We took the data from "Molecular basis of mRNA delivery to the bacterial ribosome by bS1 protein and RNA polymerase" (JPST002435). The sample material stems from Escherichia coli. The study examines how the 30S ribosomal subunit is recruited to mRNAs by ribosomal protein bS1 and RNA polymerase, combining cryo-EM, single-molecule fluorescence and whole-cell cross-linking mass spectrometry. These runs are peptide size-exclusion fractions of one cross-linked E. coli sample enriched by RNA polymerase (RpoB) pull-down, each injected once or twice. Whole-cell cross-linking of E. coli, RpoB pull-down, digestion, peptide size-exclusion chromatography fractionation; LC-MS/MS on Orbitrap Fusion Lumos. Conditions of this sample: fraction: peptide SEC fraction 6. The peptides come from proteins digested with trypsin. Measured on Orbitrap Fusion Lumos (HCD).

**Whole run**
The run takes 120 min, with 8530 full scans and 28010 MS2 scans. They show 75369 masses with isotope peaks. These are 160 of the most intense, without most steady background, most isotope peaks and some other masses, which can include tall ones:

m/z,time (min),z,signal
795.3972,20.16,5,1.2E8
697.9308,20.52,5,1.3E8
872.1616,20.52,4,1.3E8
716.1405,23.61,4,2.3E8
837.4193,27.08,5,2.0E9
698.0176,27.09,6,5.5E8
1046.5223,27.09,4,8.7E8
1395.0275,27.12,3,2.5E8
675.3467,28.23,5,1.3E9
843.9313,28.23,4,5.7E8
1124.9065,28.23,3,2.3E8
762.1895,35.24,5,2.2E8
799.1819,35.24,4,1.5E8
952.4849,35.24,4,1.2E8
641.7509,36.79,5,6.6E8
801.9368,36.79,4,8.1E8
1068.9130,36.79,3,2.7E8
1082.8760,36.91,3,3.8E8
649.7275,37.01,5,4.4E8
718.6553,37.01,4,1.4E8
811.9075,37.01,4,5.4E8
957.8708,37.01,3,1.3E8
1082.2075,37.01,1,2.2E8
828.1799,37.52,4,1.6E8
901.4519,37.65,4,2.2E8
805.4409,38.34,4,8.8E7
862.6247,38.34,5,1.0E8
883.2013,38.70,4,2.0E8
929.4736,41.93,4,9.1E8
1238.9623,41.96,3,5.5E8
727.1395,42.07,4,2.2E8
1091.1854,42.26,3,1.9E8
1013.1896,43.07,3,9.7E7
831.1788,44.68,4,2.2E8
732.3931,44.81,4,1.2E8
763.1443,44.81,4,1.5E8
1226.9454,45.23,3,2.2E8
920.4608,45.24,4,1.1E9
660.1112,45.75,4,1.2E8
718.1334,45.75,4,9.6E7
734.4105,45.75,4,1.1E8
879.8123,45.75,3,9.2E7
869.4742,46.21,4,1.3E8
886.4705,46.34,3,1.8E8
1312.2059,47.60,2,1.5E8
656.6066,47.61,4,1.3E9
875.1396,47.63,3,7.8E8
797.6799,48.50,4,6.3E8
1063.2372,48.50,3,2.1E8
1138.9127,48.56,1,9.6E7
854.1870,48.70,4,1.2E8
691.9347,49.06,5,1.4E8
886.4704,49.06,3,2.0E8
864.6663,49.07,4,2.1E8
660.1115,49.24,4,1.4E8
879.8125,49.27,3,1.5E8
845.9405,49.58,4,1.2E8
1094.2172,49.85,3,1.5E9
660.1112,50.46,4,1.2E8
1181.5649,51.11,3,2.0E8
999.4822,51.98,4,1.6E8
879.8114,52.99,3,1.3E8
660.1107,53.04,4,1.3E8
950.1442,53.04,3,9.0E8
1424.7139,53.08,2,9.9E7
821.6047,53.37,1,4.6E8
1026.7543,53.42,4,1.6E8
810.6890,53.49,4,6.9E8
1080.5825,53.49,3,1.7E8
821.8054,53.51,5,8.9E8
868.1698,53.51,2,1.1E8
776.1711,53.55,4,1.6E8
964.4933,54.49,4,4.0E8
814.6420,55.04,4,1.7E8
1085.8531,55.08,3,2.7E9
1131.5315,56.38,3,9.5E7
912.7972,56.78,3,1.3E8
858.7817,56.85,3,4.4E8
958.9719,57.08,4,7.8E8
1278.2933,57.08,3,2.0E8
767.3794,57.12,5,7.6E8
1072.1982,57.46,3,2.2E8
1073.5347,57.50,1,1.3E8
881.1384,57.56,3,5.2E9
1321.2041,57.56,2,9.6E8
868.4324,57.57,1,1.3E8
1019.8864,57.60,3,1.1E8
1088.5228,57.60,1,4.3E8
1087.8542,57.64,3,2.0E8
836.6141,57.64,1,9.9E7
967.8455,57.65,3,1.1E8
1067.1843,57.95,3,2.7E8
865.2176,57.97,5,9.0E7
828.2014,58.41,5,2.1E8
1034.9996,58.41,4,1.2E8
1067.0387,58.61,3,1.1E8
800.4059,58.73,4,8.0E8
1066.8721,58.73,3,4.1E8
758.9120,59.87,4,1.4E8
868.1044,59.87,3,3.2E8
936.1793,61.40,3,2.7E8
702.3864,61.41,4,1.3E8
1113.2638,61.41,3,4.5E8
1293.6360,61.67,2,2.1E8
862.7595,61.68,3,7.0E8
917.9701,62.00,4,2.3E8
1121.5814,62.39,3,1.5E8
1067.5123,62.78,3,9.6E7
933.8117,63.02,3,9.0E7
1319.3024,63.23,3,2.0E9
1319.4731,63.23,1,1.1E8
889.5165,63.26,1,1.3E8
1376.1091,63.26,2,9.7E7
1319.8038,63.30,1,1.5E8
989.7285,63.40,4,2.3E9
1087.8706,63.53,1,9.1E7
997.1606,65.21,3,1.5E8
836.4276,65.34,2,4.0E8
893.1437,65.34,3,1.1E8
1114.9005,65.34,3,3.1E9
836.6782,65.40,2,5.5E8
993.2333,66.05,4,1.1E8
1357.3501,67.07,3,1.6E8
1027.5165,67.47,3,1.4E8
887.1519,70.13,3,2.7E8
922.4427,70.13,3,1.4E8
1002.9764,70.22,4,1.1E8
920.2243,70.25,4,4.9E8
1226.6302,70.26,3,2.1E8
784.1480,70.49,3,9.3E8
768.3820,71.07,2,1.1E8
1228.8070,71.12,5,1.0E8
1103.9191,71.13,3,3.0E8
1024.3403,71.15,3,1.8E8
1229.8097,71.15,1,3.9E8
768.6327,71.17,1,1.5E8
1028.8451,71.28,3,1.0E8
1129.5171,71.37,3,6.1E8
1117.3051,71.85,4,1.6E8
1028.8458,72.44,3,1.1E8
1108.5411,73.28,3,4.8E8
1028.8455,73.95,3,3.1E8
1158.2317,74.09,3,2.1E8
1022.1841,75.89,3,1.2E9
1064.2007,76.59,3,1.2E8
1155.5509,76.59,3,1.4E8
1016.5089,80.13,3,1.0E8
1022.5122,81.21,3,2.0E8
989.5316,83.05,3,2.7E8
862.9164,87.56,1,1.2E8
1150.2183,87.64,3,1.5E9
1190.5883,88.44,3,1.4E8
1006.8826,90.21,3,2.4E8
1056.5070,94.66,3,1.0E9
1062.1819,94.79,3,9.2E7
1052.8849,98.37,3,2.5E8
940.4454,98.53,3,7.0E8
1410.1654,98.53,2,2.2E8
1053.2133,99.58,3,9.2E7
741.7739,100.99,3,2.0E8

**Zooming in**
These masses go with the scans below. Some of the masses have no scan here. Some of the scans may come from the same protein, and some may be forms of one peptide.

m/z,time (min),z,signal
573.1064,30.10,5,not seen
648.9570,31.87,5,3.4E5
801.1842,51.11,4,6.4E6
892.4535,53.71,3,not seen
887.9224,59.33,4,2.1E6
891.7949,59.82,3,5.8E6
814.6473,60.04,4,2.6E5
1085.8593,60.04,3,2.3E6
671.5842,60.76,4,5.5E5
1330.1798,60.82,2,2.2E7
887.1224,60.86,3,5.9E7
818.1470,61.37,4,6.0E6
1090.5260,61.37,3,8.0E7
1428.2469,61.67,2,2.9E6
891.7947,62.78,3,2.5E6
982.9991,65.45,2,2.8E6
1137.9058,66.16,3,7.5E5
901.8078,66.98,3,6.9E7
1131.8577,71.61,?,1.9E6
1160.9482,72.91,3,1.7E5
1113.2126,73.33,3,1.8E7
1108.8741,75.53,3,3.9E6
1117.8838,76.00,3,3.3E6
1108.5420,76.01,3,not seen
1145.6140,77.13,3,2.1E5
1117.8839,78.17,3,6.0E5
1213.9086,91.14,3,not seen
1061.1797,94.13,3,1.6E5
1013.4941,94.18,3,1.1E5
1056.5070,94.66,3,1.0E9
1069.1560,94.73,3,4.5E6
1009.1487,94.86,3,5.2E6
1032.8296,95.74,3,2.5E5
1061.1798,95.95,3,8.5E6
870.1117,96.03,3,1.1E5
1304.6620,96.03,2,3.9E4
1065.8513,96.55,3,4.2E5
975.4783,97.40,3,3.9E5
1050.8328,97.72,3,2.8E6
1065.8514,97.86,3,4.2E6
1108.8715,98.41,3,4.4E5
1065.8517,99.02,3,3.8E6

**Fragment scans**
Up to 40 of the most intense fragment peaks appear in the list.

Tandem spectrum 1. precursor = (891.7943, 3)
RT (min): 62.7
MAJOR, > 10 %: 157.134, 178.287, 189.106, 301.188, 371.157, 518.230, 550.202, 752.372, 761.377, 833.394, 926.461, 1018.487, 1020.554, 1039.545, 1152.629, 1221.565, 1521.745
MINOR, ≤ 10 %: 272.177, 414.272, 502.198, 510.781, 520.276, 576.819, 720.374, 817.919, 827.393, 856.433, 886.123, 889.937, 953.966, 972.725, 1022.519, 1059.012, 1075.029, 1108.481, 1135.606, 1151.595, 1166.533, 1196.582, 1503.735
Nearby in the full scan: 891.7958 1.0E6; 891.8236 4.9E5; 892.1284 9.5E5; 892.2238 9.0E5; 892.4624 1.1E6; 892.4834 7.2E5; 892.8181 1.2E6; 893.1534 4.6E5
Proposed peptide: unassigned

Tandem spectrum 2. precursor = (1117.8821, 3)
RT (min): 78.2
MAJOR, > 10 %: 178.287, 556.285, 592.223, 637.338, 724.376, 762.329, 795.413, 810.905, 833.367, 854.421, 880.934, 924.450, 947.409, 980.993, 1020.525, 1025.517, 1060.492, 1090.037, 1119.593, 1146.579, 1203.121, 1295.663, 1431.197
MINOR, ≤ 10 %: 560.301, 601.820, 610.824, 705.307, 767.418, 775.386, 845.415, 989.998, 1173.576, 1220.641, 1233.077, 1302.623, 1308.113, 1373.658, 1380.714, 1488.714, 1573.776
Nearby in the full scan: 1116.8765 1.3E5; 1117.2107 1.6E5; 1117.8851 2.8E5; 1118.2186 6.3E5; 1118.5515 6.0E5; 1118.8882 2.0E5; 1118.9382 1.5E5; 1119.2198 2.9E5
Proposed peptide: RAAGEAPAAPQVTAE[Methyl]DASASLAELLNAGLGGSDNE[Methyl], 0.45 or RAAGEAPAAPQVTAED[Methyl]ASASLAELLNAGLGGSDNE[Methyl], 0.20 or RAAGEAPAAPQVTAE[Methyl]DASASLAELLNAGLGGSD[Methyl]NE, 0.20 or RAAGEAPAAPQVTAED[Methyl]ASASLAELLNAGLGGSD[Methyl]NE, 0.05
Too few site-determining ions to place the modification firmly.
Peaks accounted for (best match): 592.223 -> y6, 705.307 -> y7, 762.329 -> y8, 833.367 -> y9, 947.409 -> y10, 1060.492 -> y11, 1173.576 -> y12, 1302.623 -> y13, 1373.658 -> y14, 1573.776 -> y16, 556.285 -> b6, 724.376 -> b8, 795.413 -> b9, 1020.525 -> b11, 1119.593 -> b12, 560.301 -> b12^2, 1220.641 -> b13, 610.824 -> b13^2, 775.386 -> b16^2, 810.905 -> b17^2, 854.421 -> b18^2, 989.998 -> b21^2, 1025.517 -> b22^2, 1090.037 -> b23^2, 1146.579 -> b24^2, 1203.121 -> b25^2, 1295.663 -> b27^2, 1380.714 -> b29^2, 601.820 -> b13-18^2, 637.338 -> b14-18^2, 845.415 -> b18-18^2, 880.934 -> b19-18^2, 924.450 -> b20-18^2, 980.993 -> b21-18^2, 767.418 -> a9

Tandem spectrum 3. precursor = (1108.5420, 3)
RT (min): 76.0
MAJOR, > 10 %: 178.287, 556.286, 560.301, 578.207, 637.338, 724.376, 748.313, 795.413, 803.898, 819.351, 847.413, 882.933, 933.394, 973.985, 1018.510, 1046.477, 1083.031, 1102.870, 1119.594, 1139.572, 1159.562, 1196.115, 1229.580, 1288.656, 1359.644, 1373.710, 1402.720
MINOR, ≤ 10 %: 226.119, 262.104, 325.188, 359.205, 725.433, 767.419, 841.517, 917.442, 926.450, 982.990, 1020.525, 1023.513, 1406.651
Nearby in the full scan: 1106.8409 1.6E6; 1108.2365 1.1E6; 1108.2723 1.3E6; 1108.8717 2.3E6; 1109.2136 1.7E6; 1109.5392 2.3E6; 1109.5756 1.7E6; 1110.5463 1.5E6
Proposed peptide: RAAGEAPAAPQVTAEDASASLAELLNAGLGGSDNE, 0.99
Peaks accounted for: 262.104 -> y2, 578.207 -> y6, 748.313 -> y8, 819.351 -> y9, 933.394 -> y10, 1046.477 -> y11, 1159.562 -> y12, 1359.644 -> y14, 556.286 -> b6, 724.376 -> b8, 795.413 -> b9, 1020.525 -> b11, 1119.594 -> b12, 560.301 -> b12^2, 803.898 -> b17^2, 847.413 -> b18^2, 882.933 -> b19^2, 926.450 -> b20^2, 982.990 -> b21^2, 1018.510 -> b22^2, 1083.031 -> b23^2, 1139.572 -> b24^2, 1196.115 -> b25^2, 1288.656 -> b27^2, 1373.710 -> b29^2, 637.338 -> b14-18^2, 1402.720 -> b15-18, 917.442 -> b20-18^2, 973.985 -> b21-18^2, 767.419 -> a9, 1102.870 -> p-17^3, 226.119 -> int. PQ, 325.188 -> int. PQV

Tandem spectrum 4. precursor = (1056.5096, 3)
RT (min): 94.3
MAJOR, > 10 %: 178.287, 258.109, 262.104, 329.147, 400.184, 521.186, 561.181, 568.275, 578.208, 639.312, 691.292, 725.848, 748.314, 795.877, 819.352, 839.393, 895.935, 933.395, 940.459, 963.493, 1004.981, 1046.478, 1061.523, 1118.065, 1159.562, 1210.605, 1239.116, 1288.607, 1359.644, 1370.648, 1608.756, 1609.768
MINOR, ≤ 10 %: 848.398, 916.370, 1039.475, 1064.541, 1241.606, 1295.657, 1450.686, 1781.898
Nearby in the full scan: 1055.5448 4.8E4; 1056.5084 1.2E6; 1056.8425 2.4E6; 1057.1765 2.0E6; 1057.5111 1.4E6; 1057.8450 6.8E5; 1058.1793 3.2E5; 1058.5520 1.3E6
Compared with scan 3, this peptide measures about 156.10 Da lighter. Recurring here: scan 3's y2, y6, y8, y9, y10, y11, y12 and y14. Shifted by that mass: that scan's b6 to 400.184 (b5 here), b8 to 568.275 (b7 here), b9 to 639.312 (b8 here), b12 to 963.493 (b11 here).
Proposed peptide: AAGEAPAAPQVTAEDASASLAELLNAGLGGSDNE, 0.99
Peaks accounted for: 262.104 -> y2, 521.186 -> y5, 578.208 -> y6, 691.292 -> y7, 748.314 -> y8, 819.352 -> y9, 933.395 -> y10, 1046.478 -> y11, 1159.562 -> y12, 1288.607 -> y13, 1359.644 -> y14, 329.147 -> b4, 400.184 -> b5, 568.275 -> b7, 639.312 -> b8, 963.493 -> b11, 1064.541 -> b12, 1450.686 -> b16, 1608.756 -> b18, 561.181 -> y6-17, 916.370 -> y10-17, 258.109 -> int. AGE, 1609.768 -> b18 M+1

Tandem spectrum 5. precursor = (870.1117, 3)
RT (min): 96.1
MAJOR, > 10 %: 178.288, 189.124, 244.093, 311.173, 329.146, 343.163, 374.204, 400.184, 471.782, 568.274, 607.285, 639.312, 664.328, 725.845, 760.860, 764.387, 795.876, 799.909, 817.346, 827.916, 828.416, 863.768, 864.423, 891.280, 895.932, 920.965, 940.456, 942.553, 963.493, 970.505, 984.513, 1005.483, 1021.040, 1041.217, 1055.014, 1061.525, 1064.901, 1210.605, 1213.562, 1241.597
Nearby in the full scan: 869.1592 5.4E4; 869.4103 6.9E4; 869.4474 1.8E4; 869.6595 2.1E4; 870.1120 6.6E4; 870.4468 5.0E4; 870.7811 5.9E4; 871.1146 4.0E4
Against scan 4, the neutral mass is about 559.19 Da lighter. Recurring here: that scan's b4, b5, b7, b8 and b11. Shifted by that mass: scan 4's y8 to 189.124 (y2 here), y10 to 374.204 (y4 here).
Proposed peptide: AAGEAPAAPQVTAEDASASLAELLNAGL, 0.90
Peaks accounted for: 189.124 -> y2, 374.204 -> y4, 329.146 -> b4, 400.184 -> b5, 568.274 -> b7, 639.312 -> b8, 864.423 -> b10, 963.493 -> b11, 311.173 -> int. APAA

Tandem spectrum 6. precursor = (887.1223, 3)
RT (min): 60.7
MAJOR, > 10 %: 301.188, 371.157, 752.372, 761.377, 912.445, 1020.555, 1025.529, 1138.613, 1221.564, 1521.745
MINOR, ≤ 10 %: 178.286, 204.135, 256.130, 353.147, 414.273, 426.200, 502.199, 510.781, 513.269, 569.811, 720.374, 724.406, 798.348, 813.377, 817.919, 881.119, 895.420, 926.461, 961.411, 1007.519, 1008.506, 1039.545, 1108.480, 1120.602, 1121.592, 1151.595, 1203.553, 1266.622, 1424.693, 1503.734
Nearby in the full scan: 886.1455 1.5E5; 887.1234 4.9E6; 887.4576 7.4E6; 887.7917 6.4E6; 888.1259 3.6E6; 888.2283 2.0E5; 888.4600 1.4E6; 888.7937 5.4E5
Proposed peptide: IVDAQGNDVLIPGTDMPAQYFLPGK, 0.99
Peaks accounted for: 204.135 -> y2, 301.188 -> y3, 414.273 -> y4, 724.406 -> y6, 1020.555 -> y9, 510.781 -> y9^2, 1151.595 -> y10, 1266.622 -> y11, 1424.693 -> y13, 1521.745 -> y14, 761.377 -> y14^2, 817.919 -> y15^2, 813.377 -> b8, 912.445 -> b9, 1025.529 -> b10, 1138.613 -> b11, 1503.734 -> y14-18, 752.372 -> y14-18^2, 895.420 -> b9-17, 1007.519 -> b10-18, 1008.506 -> b10-17, 1120.602 -> b11-18, 1121.592 -> b11-17, 881.119 -> p-18^3, 256.130 -> int. PGT, 371.157 -> int. PGTD, 502.199 -> int. PGTDM, 720.374 -> int. PAQYFL

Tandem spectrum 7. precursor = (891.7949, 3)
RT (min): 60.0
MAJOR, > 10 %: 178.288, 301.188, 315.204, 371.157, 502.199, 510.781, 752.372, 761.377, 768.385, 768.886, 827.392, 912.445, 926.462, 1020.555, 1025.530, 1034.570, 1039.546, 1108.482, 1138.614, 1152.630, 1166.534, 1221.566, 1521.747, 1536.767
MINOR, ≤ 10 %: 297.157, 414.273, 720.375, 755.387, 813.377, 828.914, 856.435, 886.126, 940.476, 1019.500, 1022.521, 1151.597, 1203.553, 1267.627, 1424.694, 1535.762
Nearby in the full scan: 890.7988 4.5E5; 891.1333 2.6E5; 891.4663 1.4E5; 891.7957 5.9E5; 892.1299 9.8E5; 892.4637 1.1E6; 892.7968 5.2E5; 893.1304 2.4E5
Proposed peptide: not identified

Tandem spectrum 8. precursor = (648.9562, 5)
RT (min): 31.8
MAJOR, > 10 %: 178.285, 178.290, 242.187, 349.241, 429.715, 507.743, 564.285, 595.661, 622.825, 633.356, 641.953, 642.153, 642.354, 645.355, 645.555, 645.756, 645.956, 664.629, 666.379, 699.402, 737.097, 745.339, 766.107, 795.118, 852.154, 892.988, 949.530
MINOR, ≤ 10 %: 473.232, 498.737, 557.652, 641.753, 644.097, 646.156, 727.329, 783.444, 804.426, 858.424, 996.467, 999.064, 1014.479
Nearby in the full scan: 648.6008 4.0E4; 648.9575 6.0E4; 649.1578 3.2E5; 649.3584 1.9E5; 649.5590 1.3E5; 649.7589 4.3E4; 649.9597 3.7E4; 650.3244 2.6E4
Proposed peptide: QTDELTGLSSLVVLDSAERTAGGKDLRPALK, 0.90
Peaks accounted for: 349.241 -> y6^2, 892.988 -> y17^2, 595.661 -> y17^3, 949.530 -> y18^2, 633.356 -> y18^3, 999.064 -> y19^2, 666.379 -> y19^3, 699.402 -> y20^3, 737.097 -> y21^3, 766.107 -> y22^3, 795.118 -> y23^3, 745.339 -> b7, 858.424 -> b8, 242.187 -> y2-18, 783.444 -> y15-17^2, 727.329 -> b7-18, 1014.479 -> b10-18, 645.355 -> p-18^5, 645.555 -> p-17^5, 645.756 -> p-17^5 M+1, 645.956 -> p-17^5 M+2, 646.156 -> p-17^5 M+3

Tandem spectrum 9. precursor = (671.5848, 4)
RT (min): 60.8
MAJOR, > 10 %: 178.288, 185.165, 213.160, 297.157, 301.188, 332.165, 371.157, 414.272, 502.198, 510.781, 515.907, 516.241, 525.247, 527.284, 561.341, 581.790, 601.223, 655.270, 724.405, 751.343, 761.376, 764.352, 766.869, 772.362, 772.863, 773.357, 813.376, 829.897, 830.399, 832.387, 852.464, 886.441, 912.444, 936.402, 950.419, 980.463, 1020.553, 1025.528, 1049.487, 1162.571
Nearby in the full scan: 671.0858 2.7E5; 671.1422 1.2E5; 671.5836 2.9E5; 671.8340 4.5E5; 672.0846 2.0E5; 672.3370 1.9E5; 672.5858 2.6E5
Relative to scan 6, the neutral mass is about 23.97 Da heavier. Recurring here: scan 6's b8, b9, b10, y3, y4, y6, y9 and y9^2. Shifted by that mass, divided by the ion's charge: scan 6's y14^2 to 773.357, y15^2 to 829.897.
Proposed peptide: IVDAQGNDVLIPGTDMPAQYFLPGK with an aluminium ion in place of three protons (+23.958 Da) (unlocalised), 0.90
Peaks accounted for: 301.188 -> y3, 414.272 -> y4, 561.341 -> y5, 724.405 -> y6, 852.464 -> y7, 1020.553 -> y9, 510.781 -> y9^2, 773.357 -> y14^2, 829.897 -> y15^2, 886.441 -> y16^2, 213.160 -> b2, 527.284 -> b5, 813.376 -> b8, 912.444 -> b9, 1025.528 -> b10, 764.352 -> y14-18^2, 185.165 -> a2, 297.157 -> int. PAQ, 830.399 -> y15^2 M+1

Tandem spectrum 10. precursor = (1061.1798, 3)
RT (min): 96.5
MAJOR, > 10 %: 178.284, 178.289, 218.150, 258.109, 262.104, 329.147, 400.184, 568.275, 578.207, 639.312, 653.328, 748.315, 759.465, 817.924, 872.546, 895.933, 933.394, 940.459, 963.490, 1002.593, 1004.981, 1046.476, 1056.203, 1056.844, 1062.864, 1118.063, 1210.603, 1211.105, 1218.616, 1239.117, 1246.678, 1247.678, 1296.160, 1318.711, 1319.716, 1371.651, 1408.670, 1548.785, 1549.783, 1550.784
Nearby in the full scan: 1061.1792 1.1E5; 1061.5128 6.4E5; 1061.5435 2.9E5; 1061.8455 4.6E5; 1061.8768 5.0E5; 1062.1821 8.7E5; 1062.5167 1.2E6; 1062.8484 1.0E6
Proposed peptide: no reliable match

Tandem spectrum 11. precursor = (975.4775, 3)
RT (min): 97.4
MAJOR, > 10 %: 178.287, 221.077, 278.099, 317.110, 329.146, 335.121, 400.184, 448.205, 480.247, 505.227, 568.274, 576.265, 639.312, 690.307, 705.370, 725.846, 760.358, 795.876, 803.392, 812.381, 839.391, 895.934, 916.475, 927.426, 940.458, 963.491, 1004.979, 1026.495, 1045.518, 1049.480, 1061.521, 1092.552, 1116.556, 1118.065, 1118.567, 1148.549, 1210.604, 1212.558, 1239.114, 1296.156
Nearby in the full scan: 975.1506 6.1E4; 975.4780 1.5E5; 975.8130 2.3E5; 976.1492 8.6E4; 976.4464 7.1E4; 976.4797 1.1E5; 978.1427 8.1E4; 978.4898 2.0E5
Against scan 4, this peptide measures about 243.10 Da lighter. The peaks in common include scan 4's b4, b5, b7, b8 and b11. Shifted by that mass: scan 4's y6 to 335.121 (y4 here), y7 to 448.205 (y5 here), y8 to 505.227 (y6 here), y9 to 576.265 (y7 here), y10 to 690.307 (y8 here).
Proposed peptide: AAGEAPAAPQVTAEDASASLAELLNAGLGGSD, 0.99
Peaks accounted for: 221.077 -> y2, 278.099 -> y3, 335.121 -> y4, 448.205 -> y5, 505.227 -> y6, 576.265 -> y7, 690.307 -> y8, 803.392 -> y9, 916.475 -> y10, 1045.518 -> y11, 1116.556 -> y12, 329.146 -> b4, 400.184 -> b5, 568.274 -> b7, 639.312 -> b8, 963.491 -> b11, 317.110 -> y4-18

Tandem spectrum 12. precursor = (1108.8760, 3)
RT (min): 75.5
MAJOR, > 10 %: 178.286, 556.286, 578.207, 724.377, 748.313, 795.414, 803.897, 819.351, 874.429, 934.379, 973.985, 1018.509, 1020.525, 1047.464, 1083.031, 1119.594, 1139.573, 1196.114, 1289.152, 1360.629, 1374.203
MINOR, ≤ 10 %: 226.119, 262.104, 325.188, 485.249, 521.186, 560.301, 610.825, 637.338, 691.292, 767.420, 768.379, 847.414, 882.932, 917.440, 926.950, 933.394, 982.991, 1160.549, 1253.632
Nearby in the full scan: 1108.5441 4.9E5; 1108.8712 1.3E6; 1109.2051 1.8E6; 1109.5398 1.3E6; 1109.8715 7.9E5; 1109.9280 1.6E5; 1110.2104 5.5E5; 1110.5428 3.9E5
Relative to scan 3, this peptide measures about 1.00 Da heavier. The peaks in common include that scan's b22^2, b23^2, b24^2, b25^2, y2, y6, y8 and y9. Shifted by that mass, divided by the ion's charge: scan 3's b27^2 to 1289.152, b29^2 to 1374.203, y10 to 934.379, y11 to 1047.464, y12 to 1160.549.
Proposed peptide: RAAGEAPAAPQVTAEDASASLAELLN[Deamidated]AGLGGSDNE, 0.75 or RAAGEAPAAPQVTAEDASASLAELLNAGLGGSDNE picked at isotope +1, 0.10
The extra dalton could be deamidation or an isotope peak.
Peaks accounted for (best match): 262.104 -> y2, 521.186 -> y5, 578.207 -> y6, 691.292 -> y7, 748.313 -> y8, 819.351 -> y9, 934.379 -> y10, 1047.464 -> y11, 1160.549 -> y12, 1360.629 -> y14, 485.249 -> b5, 556.286 -> b6, 724.377 -> b8, 795.414 -> b9, 1020.525 -> b11, 1119.594 -> b12, 560.301 -> b12^2, 610.825 -> b13^2, 768.379 -> b16^2, 803.897 -> b17^2, 847.414 -> b18^2, 882.932 -> b19^2, 982.991 -> b21^2, 1018.509 -> b22^2, 1083.031 -> b23^2, 1139.573 -> b24^2, 1196.114 -> b25^2, 1253.632 -> b26^2, 1289.152 -> b27^2, 1374.203 -> b29^2, 637.338 -> b14-18^2, 917.440 -> b20-18^2, 973.985 -> b21-18^2, 767.420 -> a9, 226.119 -> int. PQ, 325.188 -> int. PQV

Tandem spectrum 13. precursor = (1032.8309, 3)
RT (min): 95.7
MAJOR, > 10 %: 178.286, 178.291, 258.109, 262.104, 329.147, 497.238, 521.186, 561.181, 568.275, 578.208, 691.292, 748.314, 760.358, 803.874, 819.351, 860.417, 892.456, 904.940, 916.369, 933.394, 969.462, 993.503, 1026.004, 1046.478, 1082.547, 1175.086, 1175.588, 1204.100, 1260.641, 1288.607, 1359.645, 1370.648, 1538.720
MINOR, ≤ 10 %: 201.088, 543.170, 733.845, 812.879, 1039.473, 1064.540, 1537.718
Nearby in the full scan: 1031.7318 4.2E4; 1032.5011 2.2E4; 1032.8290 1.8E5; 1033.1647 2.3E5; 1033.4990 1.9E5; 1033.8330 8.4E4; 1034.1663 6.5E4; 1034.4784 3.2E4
Compared with scan 4, this peptide measures about 71.04 Da lighter. Recurring here: that scan's y6, y7, y8, y9, y10, y11, y13 and y14. Moved by the same mass: scan 4's b4 to 258.109 (b3 here), b5 to 329.147 (b4 here), b7 to 497.238 (b6 here), b8 to 568.275 (b7 here), b11 to 892.456 (b10 here).
Proposed peptide: AGEAPAAPQVTAEDASASLAELLNAGLGGSDNE, 0.99
Peaks accounted for: 262.104 -> y2, 521.186 -> y5, 578.208 -> y6, 691.292 -> y7, 748.314 -> y8, 819.351 -> y9, 933.394 -> y10, 1046.478 -> y11, 1288.607 -> y13, 1359.645 -> y14, 258.109 -> b3, 329.147 -> b4, 497.238 -> b6, 568.275 -> b7, 892.456 -> b10, 993.503 -> b11, 1064.540 -> b12, 1537.718 -> b17, 561.181 -> y6-17, 916.369 -> y10-17, 201.088 -> int. EA, 1538.720 -> b17 M+1

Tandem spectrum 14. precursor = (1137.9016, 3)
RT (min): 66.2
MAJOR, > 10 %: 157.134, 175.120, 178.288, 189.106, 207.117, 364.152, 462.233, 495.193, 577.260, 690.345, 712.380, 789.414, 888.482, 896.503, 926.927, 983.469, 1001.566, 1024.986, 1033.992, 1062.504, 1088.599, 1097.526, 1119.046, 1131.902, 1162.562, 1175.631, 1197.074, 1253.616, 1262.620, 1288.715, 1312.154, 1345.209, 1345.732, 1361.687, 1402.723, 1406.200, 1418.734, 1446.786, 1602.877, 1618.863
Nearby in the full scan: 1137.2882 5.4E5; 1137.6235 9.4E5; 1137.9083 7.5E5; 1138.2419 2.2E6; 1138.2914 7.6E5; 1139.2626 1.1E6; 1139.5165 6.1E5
Proposed peptide: FTDMIDGQTITRQTDELTGLSSLVVLDSAER, 0.90
Peaks accounted for: 175.120 -> y1, 462.233 -> y4, 577.260 -> y5, 690.345 -> y6, 789.414 -> y7, 888.482 -> y8, 1001.566 -> y9, 1088.599 -> y10, 1175.631 -> y11, 1288.715 -> y12, 1345.732 -> y13, 1446.786 -> y14, 1345.209 -> y25^2, 1402.723 -> y26^2, 364.152 -> b3, 495.193 -> b4, 926.927 -> b16^2, 983.469 -> b17^2, 1033.992 -> b18^2, 1062.504 -> b19^2, 1119.046 -> b20^2, 1162.562 -> b21^2, 1262.620 -> b23^2, 1312.154 -> b24^2, 1361.687 -> b25^2, 1024.986 -> b18-18^2, 1197.074 -> b22-18^2, 1253.616 -> b23-18^2, 1131.902 -> p-18^3

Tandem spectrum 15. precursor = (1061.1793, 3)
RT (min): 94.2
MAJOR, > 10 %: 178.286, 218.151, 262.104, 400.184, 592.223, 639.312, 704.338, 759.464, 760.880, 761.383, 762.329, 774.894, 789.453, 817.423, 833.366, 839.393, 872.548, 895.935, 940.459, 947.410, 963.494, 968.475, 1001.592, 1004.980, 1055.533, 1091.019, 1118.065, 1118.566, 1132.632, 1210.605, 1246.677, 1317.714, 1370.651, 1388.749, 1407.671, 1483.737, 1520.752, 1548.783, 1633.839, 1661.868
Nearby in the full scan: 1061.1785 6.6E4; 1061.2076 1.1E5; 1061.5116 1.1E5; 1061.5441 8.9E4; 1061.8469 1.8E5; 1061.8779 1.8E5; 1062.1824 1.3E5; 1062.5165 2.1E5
Proposed peptide: no confident match

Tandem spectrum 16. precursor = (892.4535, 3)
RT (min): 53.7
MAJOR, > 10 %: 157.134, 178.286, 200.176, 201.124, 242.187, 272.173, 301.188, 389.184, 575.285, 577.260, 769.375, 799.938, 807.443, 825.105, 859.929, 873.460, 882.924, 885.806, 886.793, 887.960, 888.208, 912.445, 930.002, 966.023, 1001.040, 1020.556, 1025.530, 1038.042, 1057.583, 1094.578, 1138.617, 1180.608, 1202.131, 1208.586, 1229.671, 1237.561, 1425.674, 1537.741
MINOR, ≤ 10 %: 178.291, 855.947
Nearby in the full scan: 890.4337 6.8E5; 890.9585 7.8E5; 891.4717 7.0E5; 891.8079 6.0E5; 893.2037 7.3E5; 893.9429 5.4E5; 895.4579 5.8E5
Against scan 6, this peptide measures about 15.99 Da heavier. Shared peaks include scan 6's b9, b10, b11, y3 and y9. Moved by the same mass, divided by the ion's charge: that scan's y14 to 1537.741, y14^2 to 769.375.
Proposed peptide: IVDAQGNDVLIPGTDM[Oxidation]PAQYFLPGK, 0.60
Peaks accounted for: 301.188 -> y3, 1020.556 -> y9, 1537.741 -> y14, 769.375 -> y14^2, 912.445 -> b9, 1025.530 -> b10, 1138.617 -> b11, 873.460 -> y16-18^2

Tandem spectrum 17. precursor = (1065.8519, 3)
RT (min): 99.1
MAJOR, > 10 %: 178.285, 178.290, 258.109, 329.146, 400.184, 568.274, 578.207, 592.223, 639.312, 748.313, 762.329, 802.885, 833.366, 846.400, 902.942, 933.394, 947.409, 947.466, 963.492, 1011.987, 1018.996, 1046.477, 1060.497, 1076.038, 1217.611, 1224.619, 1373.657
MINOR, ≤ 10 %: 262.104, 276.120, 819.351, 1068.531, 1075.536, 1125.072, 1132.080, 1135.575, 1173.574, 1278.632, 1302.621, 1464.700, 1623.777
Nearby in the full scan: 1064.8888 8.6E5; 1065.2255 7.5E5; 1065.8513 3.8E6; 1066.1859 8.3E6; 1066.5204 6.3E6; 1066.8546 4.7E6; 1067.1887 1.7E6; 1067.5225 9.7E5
Compared with scan 4, the neutral mass is about 28.03 Da heavier. Shared peaks include scan 4's b4, b5, b7, b8 and b11.
Proposed peptide: AAGEAPAAPQVTAE[Methyl]DASASLAELLNAGLGGSDNE[Methyl], 0.70 or AAGEAPAAPQVTAE[Methyl]DASASLAELLNAGLGGSD[Methyl]NE, 0.10 or AAGEAPAAPQVTAE[Methyl]DASASLAE[Methyl]LLNAGLGGSDNE, 0.05
Too few site-determining ions to place the modification firmly.
Peaks accounted for (best match): 276.120 -> y2, 592.223 -> y6, 762.329 -> y8, 833.366 -> y9, 947.409 -> y10, 1060.497 -> y11, 1173.574 -> y12, 1302.621 -> y13, 1373.657 -> y14, 329.146 -> b4, 400.184 -> b5, 568.274 -> b7, 639.312 -> b8, 963.492 -> b11, 1135.575 -> b13, 1278.632 -> b14, 1464.700 -> b16, 258.109 -> y2-18

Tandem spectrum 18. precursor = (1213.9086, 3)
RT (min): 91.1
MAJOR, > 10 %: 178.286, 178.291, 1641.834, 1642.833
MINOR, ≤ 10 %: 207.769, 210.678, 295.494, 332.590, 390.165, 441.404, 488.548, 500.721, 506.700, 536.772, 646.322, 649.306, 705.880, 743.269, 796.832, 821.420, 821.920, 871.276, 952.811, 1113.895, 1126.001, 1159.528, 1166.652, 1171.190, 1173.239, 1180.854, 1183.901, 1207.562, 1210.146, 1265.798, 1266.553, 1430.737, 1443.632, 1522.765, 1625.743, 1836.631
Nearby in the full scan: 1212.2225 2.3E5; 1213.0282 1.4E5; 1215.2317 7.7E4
Proposed peptide: no peptide assigned

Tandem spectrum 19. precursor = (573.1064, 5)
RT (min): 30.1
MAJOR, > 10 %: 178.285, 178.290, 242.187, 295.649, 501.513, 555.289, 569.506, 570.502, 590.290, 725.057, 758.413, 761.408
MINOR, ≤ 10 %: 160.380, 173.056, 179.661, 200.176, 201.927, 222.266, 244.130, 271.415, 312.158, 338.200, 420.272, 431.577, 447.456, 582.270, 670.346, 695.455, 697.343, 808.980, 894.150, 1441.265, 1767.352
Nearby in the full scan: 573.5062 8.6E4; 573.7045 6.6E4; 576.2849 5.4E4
Proposed peptide: none found

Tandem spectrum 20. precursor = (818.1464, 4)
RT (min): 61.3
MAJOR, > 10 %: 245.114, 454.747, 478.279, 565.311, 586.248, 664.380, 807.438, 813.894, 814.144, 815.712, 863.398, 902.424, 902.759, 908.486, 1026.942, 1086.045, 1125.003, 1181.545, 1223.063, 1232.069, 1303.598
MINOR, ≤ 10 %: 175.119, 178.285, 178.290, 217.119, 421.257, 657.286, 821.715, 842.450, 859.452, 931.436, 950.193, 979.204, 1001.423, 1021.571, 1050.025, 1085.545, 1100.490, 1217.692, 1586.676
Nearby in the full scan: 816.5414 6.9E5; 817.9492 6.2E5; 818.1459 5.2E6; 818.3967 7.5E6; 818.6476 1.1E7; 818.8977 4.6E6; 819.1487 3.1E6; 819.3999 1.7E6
Proposed peptide: GDGEQVAGGETVANWDPHTMPVITE[Methyl]VSGFVR, 0.90
Peaks accounted for: 175.119 -> y1, 421.257 -> y3, 478.279 -> y4, 565.311 -> y5, 664.380 -> y6, 807.438 -> y7, 908.486 -> y8, 454.747 -> y8^2, 1021.571 -> y9, 1217.692 -> y11, 842.450 -> y15^2, 1050.025 -> y18^2, 1085.545 -> y19^2, 586.248 -> b6, 657.286 -> b7, 1001.423 -> b11, 1100.490 -> b12, 1586.676 -> b16, 1026.942 -> b20^2, 1125.003 -> b22^2, 1181.545 -> b23^2, 1232.069 -> b24^2, 1303.598 -> b25^2, 1223.063 -> b24-18^2, 813.894 -> p-17^4, 217.119 -> int. TE[Methyl]-28, 245.114 -> int. TE[Methyl], 814.144 -> p-17^4 M+1, 1086.045 -> y19^2 M+1

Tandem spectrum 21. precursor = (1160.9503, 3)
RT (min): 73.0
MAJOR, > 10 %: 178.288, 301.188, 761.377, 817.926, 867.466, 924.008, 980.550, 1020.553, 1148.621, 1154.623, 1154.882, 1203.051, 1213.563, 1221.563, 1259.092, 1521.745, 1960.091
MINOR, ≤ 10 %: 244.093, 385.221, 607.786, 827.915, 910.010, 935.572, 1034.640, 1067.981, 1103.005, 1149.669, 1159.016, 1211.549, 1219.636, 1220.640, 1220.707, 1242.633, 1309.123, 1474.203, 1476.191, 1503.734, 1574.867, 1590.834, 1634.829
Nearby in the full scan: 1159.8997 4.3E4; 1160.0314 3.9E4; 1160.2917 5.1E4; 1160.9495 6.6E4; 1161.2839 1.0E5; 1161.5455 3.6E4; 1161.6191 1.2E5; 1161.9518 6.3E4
Proposed peptide: DLRPALK[Formyl]IVDAQGNDVLIPGTDMPAQYFLPGK, 0.35
Peaks accounted for: 301.188 -> y3, 1020.553 -> y9, 1521.745 -> y14, 761.377 -> y14^2, 385.221 -> b3, 935.572 -> b8, 1034.640 -> b9, 1149.669 -> b10, 1220.707 -> b11, 817.926 -> b15^2, 867.466 -> b16^2, 924.008 -> b17^2, 1960.091 -> b18, 980.550 -> b18^2, 1590.834 -> b29^2, 1503.734 -> y14-18

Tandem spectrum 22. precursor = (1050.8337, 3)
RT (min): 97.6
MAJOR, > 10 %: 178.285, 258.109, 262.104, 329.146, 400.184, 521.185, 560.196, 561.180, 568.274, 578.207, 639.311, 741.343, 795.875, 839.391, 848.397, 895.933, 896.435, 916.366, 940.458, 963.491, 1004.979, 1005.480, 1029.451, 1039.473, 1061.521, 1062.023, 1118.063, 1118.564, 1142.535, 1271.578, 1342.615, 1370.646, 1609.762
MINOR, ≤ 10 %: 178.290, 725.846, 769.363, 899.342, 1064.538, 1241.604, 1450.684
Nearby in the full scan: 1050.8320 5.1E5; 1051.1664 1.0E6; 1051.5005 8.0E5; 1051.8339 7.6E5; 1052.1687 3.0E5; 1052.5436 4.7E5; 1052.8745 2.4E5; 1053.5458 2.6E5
Proposed peptide: AAGEAPAAPQVTAEDASASLAELLN[Ammonia-loss]AGLGGSDNE, 0.35
Peaks accounted for: 262.104 -> y2, 521.185 -> y5, 578.207 -> y6, 916.366 -> y10, 1029.451 -> y11, 1142.535 -> y12, 1271.578 -> y13, 1342.615 -> y14, 329.146 -> b4, 400.184 -> b5, 568.274 -> b7, 639.311 -> b8, 963.491 -> b11, 1064.538 -> b12, 1450.684 -> b16, 560.196 -> y6-18, 561.180 -> y6-17, 899.342 -> y10-17, 258.109 -> int. AGE

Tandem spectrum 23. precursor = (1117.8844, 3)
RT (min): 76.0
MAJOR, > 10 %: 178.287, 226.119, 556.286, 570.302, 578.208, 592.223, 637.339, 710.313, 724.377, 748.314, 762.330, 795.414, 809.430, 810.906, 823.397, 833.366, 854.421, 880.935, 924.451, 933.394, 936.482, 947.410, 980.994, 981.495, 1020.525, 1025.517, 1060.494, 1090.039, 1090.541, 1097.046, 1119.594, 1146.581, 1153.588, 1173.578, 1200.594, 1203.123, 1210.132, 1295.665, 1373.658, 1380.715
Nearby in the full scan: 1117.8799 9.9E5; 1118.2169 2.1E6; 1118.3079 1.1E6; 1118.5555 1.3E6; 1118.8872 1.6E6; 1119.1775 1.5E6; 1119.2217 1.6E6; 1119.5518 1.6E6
Proposed peptide: unidentified

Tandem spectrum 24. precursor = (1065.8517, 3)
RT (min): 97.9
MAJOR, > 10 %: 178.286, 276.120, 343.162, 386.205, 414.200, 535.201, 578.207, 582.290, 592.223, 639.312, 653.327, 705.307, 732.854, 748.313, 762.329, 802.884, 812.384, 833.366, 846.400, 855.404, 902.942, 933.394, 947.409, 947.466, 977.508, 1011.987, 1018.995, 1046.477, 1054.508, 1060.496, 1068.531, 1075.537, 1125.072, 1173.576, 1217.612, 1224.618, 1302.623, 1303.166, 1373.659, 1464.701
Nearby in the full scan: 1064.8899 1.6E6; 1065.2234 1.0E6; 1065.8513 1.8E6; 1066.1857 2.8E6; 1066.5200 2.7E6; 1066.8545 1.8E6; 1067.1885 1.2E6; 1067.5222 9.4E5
Proposed peptide: AAGE[Methyl]APAAPQVTAEDASASLAELLNAGLGGSDNE[Methyl], 0.85
Peaks accounted for: 276.120 -> y2, 535.201 -> y5, 592.223 -> y6, 705.307 -> y7, 762.329 -> y8, 833.366 -> y9, 947.409 -> y10, 1060.496 -> y11, 1173.576 -> y12, 1302.623 -> y13, 1373.659 -> y14, 343.162 -> b4, 414.200 -> b5, 582.290 -> b7, 653.327 -> b8, 977.508 -> b11, 1464.701 -> b16, 386.205 -> a5

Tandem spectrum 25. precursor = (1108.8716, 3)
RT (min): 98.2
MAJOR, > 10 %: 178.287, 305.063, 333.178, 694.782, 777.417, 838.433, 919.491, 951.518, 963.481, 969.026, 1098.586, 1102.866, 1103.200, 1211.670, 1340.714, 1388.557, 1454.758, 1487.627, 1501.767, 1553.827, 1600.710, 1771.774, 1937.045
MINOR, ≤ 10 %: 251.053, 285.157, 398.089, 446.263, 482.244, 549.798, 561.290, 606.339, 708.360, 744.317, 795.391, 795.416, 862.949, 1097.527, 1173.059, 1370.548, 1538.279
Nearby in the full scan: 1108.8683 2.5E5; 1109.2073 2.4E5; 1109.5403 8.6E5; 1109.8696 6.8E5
Proposed peptide: RAAGEAPAAPQVTAEDASASLAELLNAGLGGSDN[Deamidated]E, 0.15 or RAAGEAPAAPQVTAEDASASLAELLN[Deamidated]AGLGGSDNE, 0.15 or RAAGEAPAAPQVTAEDASASLAELLNAGLGGSDNE picked at isotope +1, 0.10
Peaks accounted for (best match): 795.416 -> b9, 795.391 -> b17-17^2, 1102.866 -> p-18^3, 1103.200 -> p-17^3

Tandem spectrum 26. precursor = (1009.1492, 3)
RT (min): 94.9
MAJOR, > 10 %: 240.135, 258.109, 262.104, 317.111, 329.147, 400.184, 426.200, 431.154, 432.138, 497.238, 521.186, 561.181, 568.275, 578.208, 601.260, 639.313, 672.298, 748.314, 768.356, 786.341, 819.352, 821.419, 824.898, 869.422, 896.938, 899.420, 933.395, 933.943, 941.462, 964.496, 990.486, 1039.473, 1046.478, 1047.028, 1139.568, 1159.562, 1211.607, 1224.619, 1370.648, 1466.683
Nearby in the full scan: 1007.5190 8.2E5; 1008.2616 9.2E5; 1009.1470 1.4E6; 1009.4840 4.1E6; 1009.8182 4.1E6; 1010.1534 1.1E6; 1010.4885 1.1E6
Relative to scan 13, this peptide measures about 71.05 Da lighter. Recurring here: that scan's y2, y5, y6, y8, y9, y10 and y11. Moved by the same mass: that scan's b4 to 258.109 (b3 here), b6 to 426.200 (b5 here), b7 to 497.238 (b6 here), b10 to 821.419 (b9 here), b17 to 1466.683 (b16 here).
Proposed peptide: GEAPAAPQVTAEDASASLAELLNAGLGGSDNE, 0.90
Peaks accounted for: 262.104 -> y2, 521.186 -> y5, 578.208 -> y6, 748.314 -> y8, 819.352 -> y9, 933.395 -> y10, 1046.478 -> y11, 1159.562 -> y12, 258.109 -> b3, 426.200 -> b5, 497.238 -> b6, 821.419 -> b9, 1466.683 -> b16, 561.181 -> y6-17, 240.135 -> int. APA, 317.111 -> int. SDN

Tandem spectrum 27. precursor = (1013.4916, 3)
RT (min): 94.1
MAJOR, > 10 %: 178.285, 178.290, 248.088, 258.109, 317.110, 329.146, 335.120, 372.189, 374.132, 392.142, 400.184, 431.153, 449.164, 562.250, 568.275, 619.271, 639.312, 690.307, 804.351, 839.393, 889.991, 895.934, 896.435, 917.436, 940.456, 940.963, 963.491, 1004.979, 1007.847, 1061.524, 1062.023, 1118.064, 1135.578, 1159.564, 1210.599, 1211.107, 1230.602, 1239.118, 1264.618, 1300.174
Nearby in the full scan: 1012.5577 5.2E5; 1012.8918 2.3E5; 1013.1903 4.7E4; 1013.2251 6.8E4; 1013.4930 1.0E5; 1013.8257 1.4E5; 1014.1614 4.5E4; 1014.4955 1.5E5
Compared with scan 11, the neutral mass is about 114.04 Da heavier. Shared peaks include scan 11's b4, b5, b7, b8 and b11. Moved by the same mass: that scan's y2 to 335.120 (y3 here), y3 to 392.142 (y4 here), y4 to 449.164 (y5 here), y5 to 562.250 (y6 here), y6 to 619.271 (y7 here).
Proposed peptide: AAGEAPAAPQVTAEDASASLAELLNAGLGGSDN, 0.99
Peaks accounted for: 248.088 -> y2, 335.120 -> y3, 392.142 -> y4, 449.164 -> y5, 562.250 -> y6, 619.271 -> y7, 690.307 -> y8, 804.351 -> y9, 917.436 -> y10, 1159.564 -> y12, 1230.602 -> y13, 329.146 -> b4, 400.184 -> b5, 568.275 -> b7, 639.312 -> b8, 963.491 -> b11, 1135.578 -> b13, 1264.618 -> b14, 317.110 -> y3-18, 374.132 -> y4-18, 431.153 -> y5-18, 372.189 -> a5, 258.109 -> int. AGE

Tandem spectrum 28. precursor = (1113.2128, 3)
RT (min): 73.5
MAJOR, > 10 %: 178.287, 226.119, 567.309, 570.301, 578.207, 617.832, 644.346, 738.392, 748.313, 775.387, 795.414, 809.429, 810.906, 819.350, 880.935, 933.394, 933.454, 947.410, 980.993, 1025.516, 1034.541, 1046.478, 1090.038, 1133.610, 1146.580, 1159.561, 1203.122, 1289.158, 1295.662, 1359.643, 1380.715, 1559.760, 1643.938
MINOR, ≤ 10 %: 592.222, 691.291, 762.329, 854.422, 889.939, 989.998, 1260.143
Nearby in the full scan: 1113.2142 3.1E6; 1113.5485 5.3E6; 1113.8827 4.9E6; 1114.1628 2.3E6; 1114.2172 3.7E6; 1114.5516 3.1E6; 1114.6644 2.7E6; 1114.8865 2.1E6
Compared with scan 3, this peptide measures about 14.01 Da heavier. Shared peaks include that scan's y6, y8, y9, y10, y11, y12 and y14. Moved by the same mass: that scan's b6 to 570.301, b8 to 738.392, b9 to 809.429, b11 to 1034.541, b12 to 1133.610.
Proposed peptide: RAAGE[Methyl]APAAPQVTAEDASASLAELLNAGLGGSDNE, 0.55 or R[Methyl]AAGEAPAAPQVTAEDASASLAELLNAGLGGSDNE, 0.30
Too few site-determining ions to place the modification firmly.
Peaks accounted for (best match): 578.207 -> y6, 691.291 -> y7, 748.313 -> y8, 819.350 -> y9, 933.394 -> y10, 1046.478 -> y11, 1159.561 -> y12, 1359.643 -> y14, 1559.760 -> y16, 570.301 -> b6, 738.392 -> b8, 809.429 -> b9, 1034.541 -> b11, 1133.610 -> b12, 567.309 -> b12^2, 617.832 -> b13^2, 775.387 -> b16^2, 810.906 -> b17^2, 854.422 -> b18^2, 889.939 -> b19^2, 933.454 -> b20^2, 989.998 -> b21^2, 1025.516 -> b22^2, 1090.038 -> b23^2, 1146.580 -> b24^2, 1203.122 -> b25^2, 1260.143 -> b26^2, 1295.662 -> b27^2, 1380.715 -> b29^2, 644.346 -> b14-18^2, 880.935 -> b19-18^2, 980.993 -> b21-18^2, 226.119 -> int. PQ

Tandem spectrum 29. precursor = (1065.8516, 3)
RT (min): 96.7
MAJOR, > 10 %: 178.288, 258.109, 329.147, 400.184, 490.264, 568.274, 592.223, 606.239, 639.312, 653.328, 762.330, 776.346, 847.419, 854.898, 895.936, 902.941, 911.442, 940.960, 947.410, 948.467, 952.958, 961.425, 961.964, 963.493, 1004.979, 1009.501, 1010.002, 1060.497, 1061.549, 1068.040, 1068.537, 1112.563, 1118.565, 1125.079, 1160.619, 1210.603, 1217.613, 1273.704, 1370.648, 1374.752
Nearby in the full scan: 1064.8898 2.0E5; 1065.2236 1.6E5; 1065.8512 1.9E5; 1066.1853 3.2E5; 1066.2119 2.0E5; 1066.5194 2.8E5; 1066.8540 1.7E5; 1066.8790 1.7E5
Proposed peptide: not identified

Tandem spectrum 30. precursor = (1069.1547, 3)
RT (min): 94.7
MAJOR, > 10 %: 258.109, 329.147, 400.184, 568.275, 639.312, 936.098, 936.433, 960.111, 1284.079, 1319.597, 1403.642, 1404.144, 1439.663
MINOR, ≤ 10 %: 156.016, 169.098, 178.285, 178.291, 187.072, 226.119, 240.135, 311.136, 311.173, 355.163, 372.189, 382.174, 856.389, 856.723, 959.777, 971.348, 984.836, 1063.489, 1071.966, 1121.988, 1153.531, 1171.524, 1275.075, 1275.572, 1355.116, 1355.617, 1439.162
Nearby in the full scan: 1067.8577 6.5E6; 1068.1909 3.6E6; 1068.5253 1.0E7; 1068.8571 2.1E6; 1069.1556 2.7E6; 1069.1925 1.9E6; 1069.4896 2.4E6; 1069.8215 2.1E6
Proposed peptide: AAGEAPAAPQVTAEDASASLAELLNAGLGGSDNE + a calcium ion in place of two protons (+37.947 Da) (site open), 0.40
Peaks accounted for: 971.348 -> y10, 329.147 -> b4, 400.184 -> b5, 568.275 -> b7, 639.312 -> b8, 311.136 -> b4-18, 382.174 -> b5-18, 372.189 -> a5, 1063.489 -> p-17^3

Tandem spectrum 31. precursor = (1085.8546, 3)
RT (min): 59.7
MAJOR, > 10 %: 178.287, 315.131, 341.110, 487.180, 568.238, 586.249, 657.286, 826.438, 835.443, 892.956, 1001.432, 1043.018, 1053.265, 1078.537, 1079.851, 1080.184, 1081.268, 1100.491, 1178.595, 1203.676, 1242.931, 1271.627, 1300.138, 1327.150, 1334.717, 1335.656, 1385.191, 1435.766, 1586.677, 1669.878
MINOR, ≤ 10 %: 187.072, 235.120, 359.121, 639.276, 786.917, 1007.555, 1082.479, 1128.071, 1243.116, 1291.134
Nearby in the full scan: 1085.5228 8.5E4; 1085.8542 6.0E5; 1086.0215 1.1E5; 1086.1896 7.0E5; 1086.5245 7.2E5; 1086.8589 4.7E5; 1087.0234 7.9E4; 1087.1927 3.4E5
Against scan 20, this peptide measures about 14.01 Da lighter. The peaks in common include scan 20's b6, b7, b12 and b16. Moved by the same mass, divided by the ion's charge: scan 20's y9 to 1007.555, y11 to 1203.676, y15^2 to 835.443, y18^2 to 1043.018, y19^2 to 1078.537.
Proposed peptide: GDGEQVAGGETVANWDPHTMPVITEVSGFVR, 0.99
Peaks accounted for: 1007.555 -> y9, 1203.676 -> y11, 1334.717 -> y12, 1435.766 -> y13, 786.917 -> y14^2, 1669.878 -> y15, 835.443 -> y15^2, 892.956 -> y16^2, 1043.018 -> y18^2, 1078.537 -> y19^2, 1128.071 -> y20^2, 1178.595 -> y21^2, 1243.116 -> y22^2, 1271.627 -> y23^2, 1300.138 -> y24^2, 1335.656 -> y25^2, 1385.191 -> y26^2, 359.121 -> b4, 487.180 -> b5, 586.249 -> b6, 657.286 -> b7, 1100.491 -> b12, 1586.677 -> b16, 826.438 -> y15-18^2, 1291.134 -> y24-18^2, 1327.150 -> y25-17^2, 341.110 -> b4-18, 568.238 -> b6-18, 639.276 -> b7-18, 1082.479 -> b12-18, 1079.851 -> p-18^3, 1080.184 -> p-17^3, 187.072 -> int. GE, 235.120 -> int. PH, 315.131 -> int. GEQ

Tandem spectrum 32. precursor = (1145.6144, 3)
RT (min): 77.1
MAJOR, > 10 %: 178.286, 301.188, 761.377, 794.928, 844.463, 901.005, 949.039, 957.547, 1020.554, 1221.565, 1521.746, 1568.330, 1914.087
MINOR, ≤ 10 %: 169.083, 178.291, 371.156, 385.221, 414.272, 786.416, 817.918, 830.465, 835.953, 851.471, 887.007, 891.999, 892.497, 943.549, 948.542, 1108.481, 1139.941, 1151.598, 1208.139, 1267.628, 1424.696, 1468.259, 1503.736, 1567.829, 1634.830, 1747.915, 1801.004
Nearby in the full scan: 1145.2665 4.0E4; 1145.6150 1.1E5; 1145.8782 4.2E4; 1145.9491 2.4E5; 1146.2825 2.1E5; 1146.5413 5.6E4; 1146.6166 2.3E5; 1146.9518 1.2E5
Proposed peptide: DLRPALKIVD[Dehydrated]AQGNDVLIPGTDMPAQYFLPGK, 0.20 or DLRPALKIVDAQGND[Dehydrated]VLIPGTDMPAQYFLPGK, 0.15
Too few site-determining ions to place the modification firmly.
Peaks accounted for (best match): 301.188 -> y3, 414.272 -> y4, 1020.554 -> y9, 1151.598 -> y10, 1424.696 -> y13, 1521.746 -> y14, 761.377 -> y14^2, 1634.830 -> y15, 817.918 -> y15^2, 1747.915 -> y16, 385.221 -> b3, 794.928 -> b15^2, 844.463 -> b16^2, 1801.004 -> b17, 901.005 -> b17^2, 1914.087 -> b18, 957.547 -> b18^2, 1208.139 -> b23^2, 1567.829 -> b29^2, 1503.736 -> y14-18, 786.416 -> b15-17^2, 835.953 -> b16-17^2, 891.999 -> b17-18^2, 892.497 -> b17-17^2, 948.542 -> b18-18^2, 949.039 -> b18-17^2, 1139.941 -> p-17^3, 371.156 -> int. PGTD, 1568.330 -> b29^2 M+1

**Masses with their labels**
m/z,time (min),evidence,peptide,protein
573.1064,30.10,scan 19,unknown,-
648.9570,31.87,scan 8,QTDELTGLSSLVVLDSAERTAGGKDLRPALK,rpoC
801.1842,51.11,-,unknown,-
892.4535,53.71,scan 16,IVDAQGNDVLIPGTDM[Oxidation]PAQYFLPGK (uncertain),"rpoC, if the peptide is right"
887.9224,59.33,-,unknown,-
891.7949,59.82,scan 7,unknown,-
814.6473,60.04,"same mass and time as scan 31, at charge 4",GDGEQVAGGETVANWDPHTMPVITEVSGFVR,rpoC
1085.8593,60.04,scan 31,GDGEQVAGGETVANWDPHTMPVITEVSGFVR,rpoC
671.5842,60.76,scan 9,IVDAQGNDVLIPGTDMPAQYFLPGK with an aluminium ion in place of three protons (+23.958 Da); the site is not settled,rpoC
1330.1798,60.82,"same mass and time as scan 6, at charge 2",IVDAQGNDVLIPGTDMPAQYFLPGK,rpoC
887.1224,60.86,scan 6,IVDAQGNDVLIPGTDMPAQYFLPGK,rpoC
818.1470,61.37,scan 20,GDGEQVAGGETVANWDPHTMPVITE[Methyl]VSGFVR,rpoC
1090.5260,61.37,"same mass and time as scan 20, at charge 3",GDGEQVAGGETVANWDPHTMPVITE[Methyl]VSGFVR,rpoC
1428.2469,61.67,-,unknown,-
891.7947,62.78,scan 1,unknown,-
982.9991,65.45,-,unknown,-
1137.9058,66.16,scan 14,FTDMIDGQTITRQTDELTGLSSLVVLDSAER,rpoC
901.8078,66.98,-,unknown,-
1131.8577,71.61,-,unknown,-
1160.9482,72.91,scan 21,DLRPALK[Formyl]IVDAQGNDVLIPGTDMPAQYFLPGK (only a guess),"rpoC, if the peptide is right"
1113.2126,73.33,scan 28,RAAGE[Methyl]APAAPQVTAEDASASLAELLNAGLGGSDNE (site uncertain),rpoC
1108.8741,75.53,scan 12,RAAGEAPAAPQVTAEDASASLAELLN[Deamidated]AGLGGSDNE (uncertain),rpoC
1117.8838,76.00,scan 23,unknown,-
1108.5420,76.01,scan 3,RAAGEAPAAPQVTAEDASASLAELLNAGLGGSDNE,rpoC
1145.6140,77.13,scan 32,DLRPALKIVD[Dehydrated]AQGNDVLIPGTDMPAQYFLPGK (only a guess),"rpoC, if the peptide is right"
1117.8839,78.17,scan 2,RAAGEAPAAPQVTAE[Methyl]DASASLAELLNAGLGGSDNE[Methyl] (site uncertain),rpoC
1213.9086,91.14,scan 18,unknown,-
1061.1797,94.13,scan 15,unknown,-
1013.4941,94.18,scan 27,AAGEAPAAPQVTAEDASASLAELLNAGLGGSDN,rpoC
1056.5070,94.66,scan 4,AAGEAPAAPQVTAEDASASLAELLNAGLGGSDNE,rpoC
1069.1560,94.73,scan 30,"AAGEAPAAPQVTAEDASASLAELLNAGLGGSDNE plus a calcium ion in place of two protons (+37.947 Da), site not determined (only a guess)","rpoC, if the peptide is right"
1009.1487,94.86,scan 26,GEAPAAPQVTAEDASASLAELLNAGLGGSDNE,rpoC
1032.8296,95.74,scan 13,AGEAPAAPQVTAEDASASLAELLNAGLGGSDNE,rpoC
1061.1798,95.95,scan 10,unknown,-
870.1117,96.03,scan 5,AAGEAPAAPQVTAEDASASLAELLNAGL,rpoC
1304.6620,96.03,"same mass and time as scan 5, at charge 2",AAGEAPAAPQVTAEDASASLAELLNAGL,rpoC
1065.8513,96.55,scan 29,unknown,-
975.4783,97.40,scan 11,AAGEAPAAPQVTAEDASASLAELLNAGLGGSD,rpoC
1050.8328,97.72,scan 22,AAGEAPAAPQVTAEDASASLAELLN[Ammonia-loss]AGLGGSDNE (only a guess),"rpoC, if the peptide is right"
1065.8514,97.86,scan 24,AAGE[Methyl]APAAPQVTAEDASASLAELLNAGLGGSDNE[Methyl],rpoC
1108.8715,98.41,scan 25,RAAGEAPAAPQVTAEDASASLAELLNAGLGGSDN[Deamidated]E (only a guess),"rpoC, if the peptide is right"
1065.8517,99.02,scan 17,AAGEAPAAPQVTAE[Methyl]DASASLAELLNAGLGGSDNE[Methyl] (site uncertain),rpoC

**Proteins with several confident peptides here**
- Scans 2, 3, 4, 5, 6, 8, 9, 11, 12, 13, 14, 17, 20, 24, 26, 27, 28 and 31: 11 peptides of DNA-directed RNA polymerase subunit beta' (rpoC, P0A8T8). These scans cover residues 1006-1104 and 1373-1407 of its 1407 residues. Scans 16, 21, 22, 25, 30 and 32 may belong here too.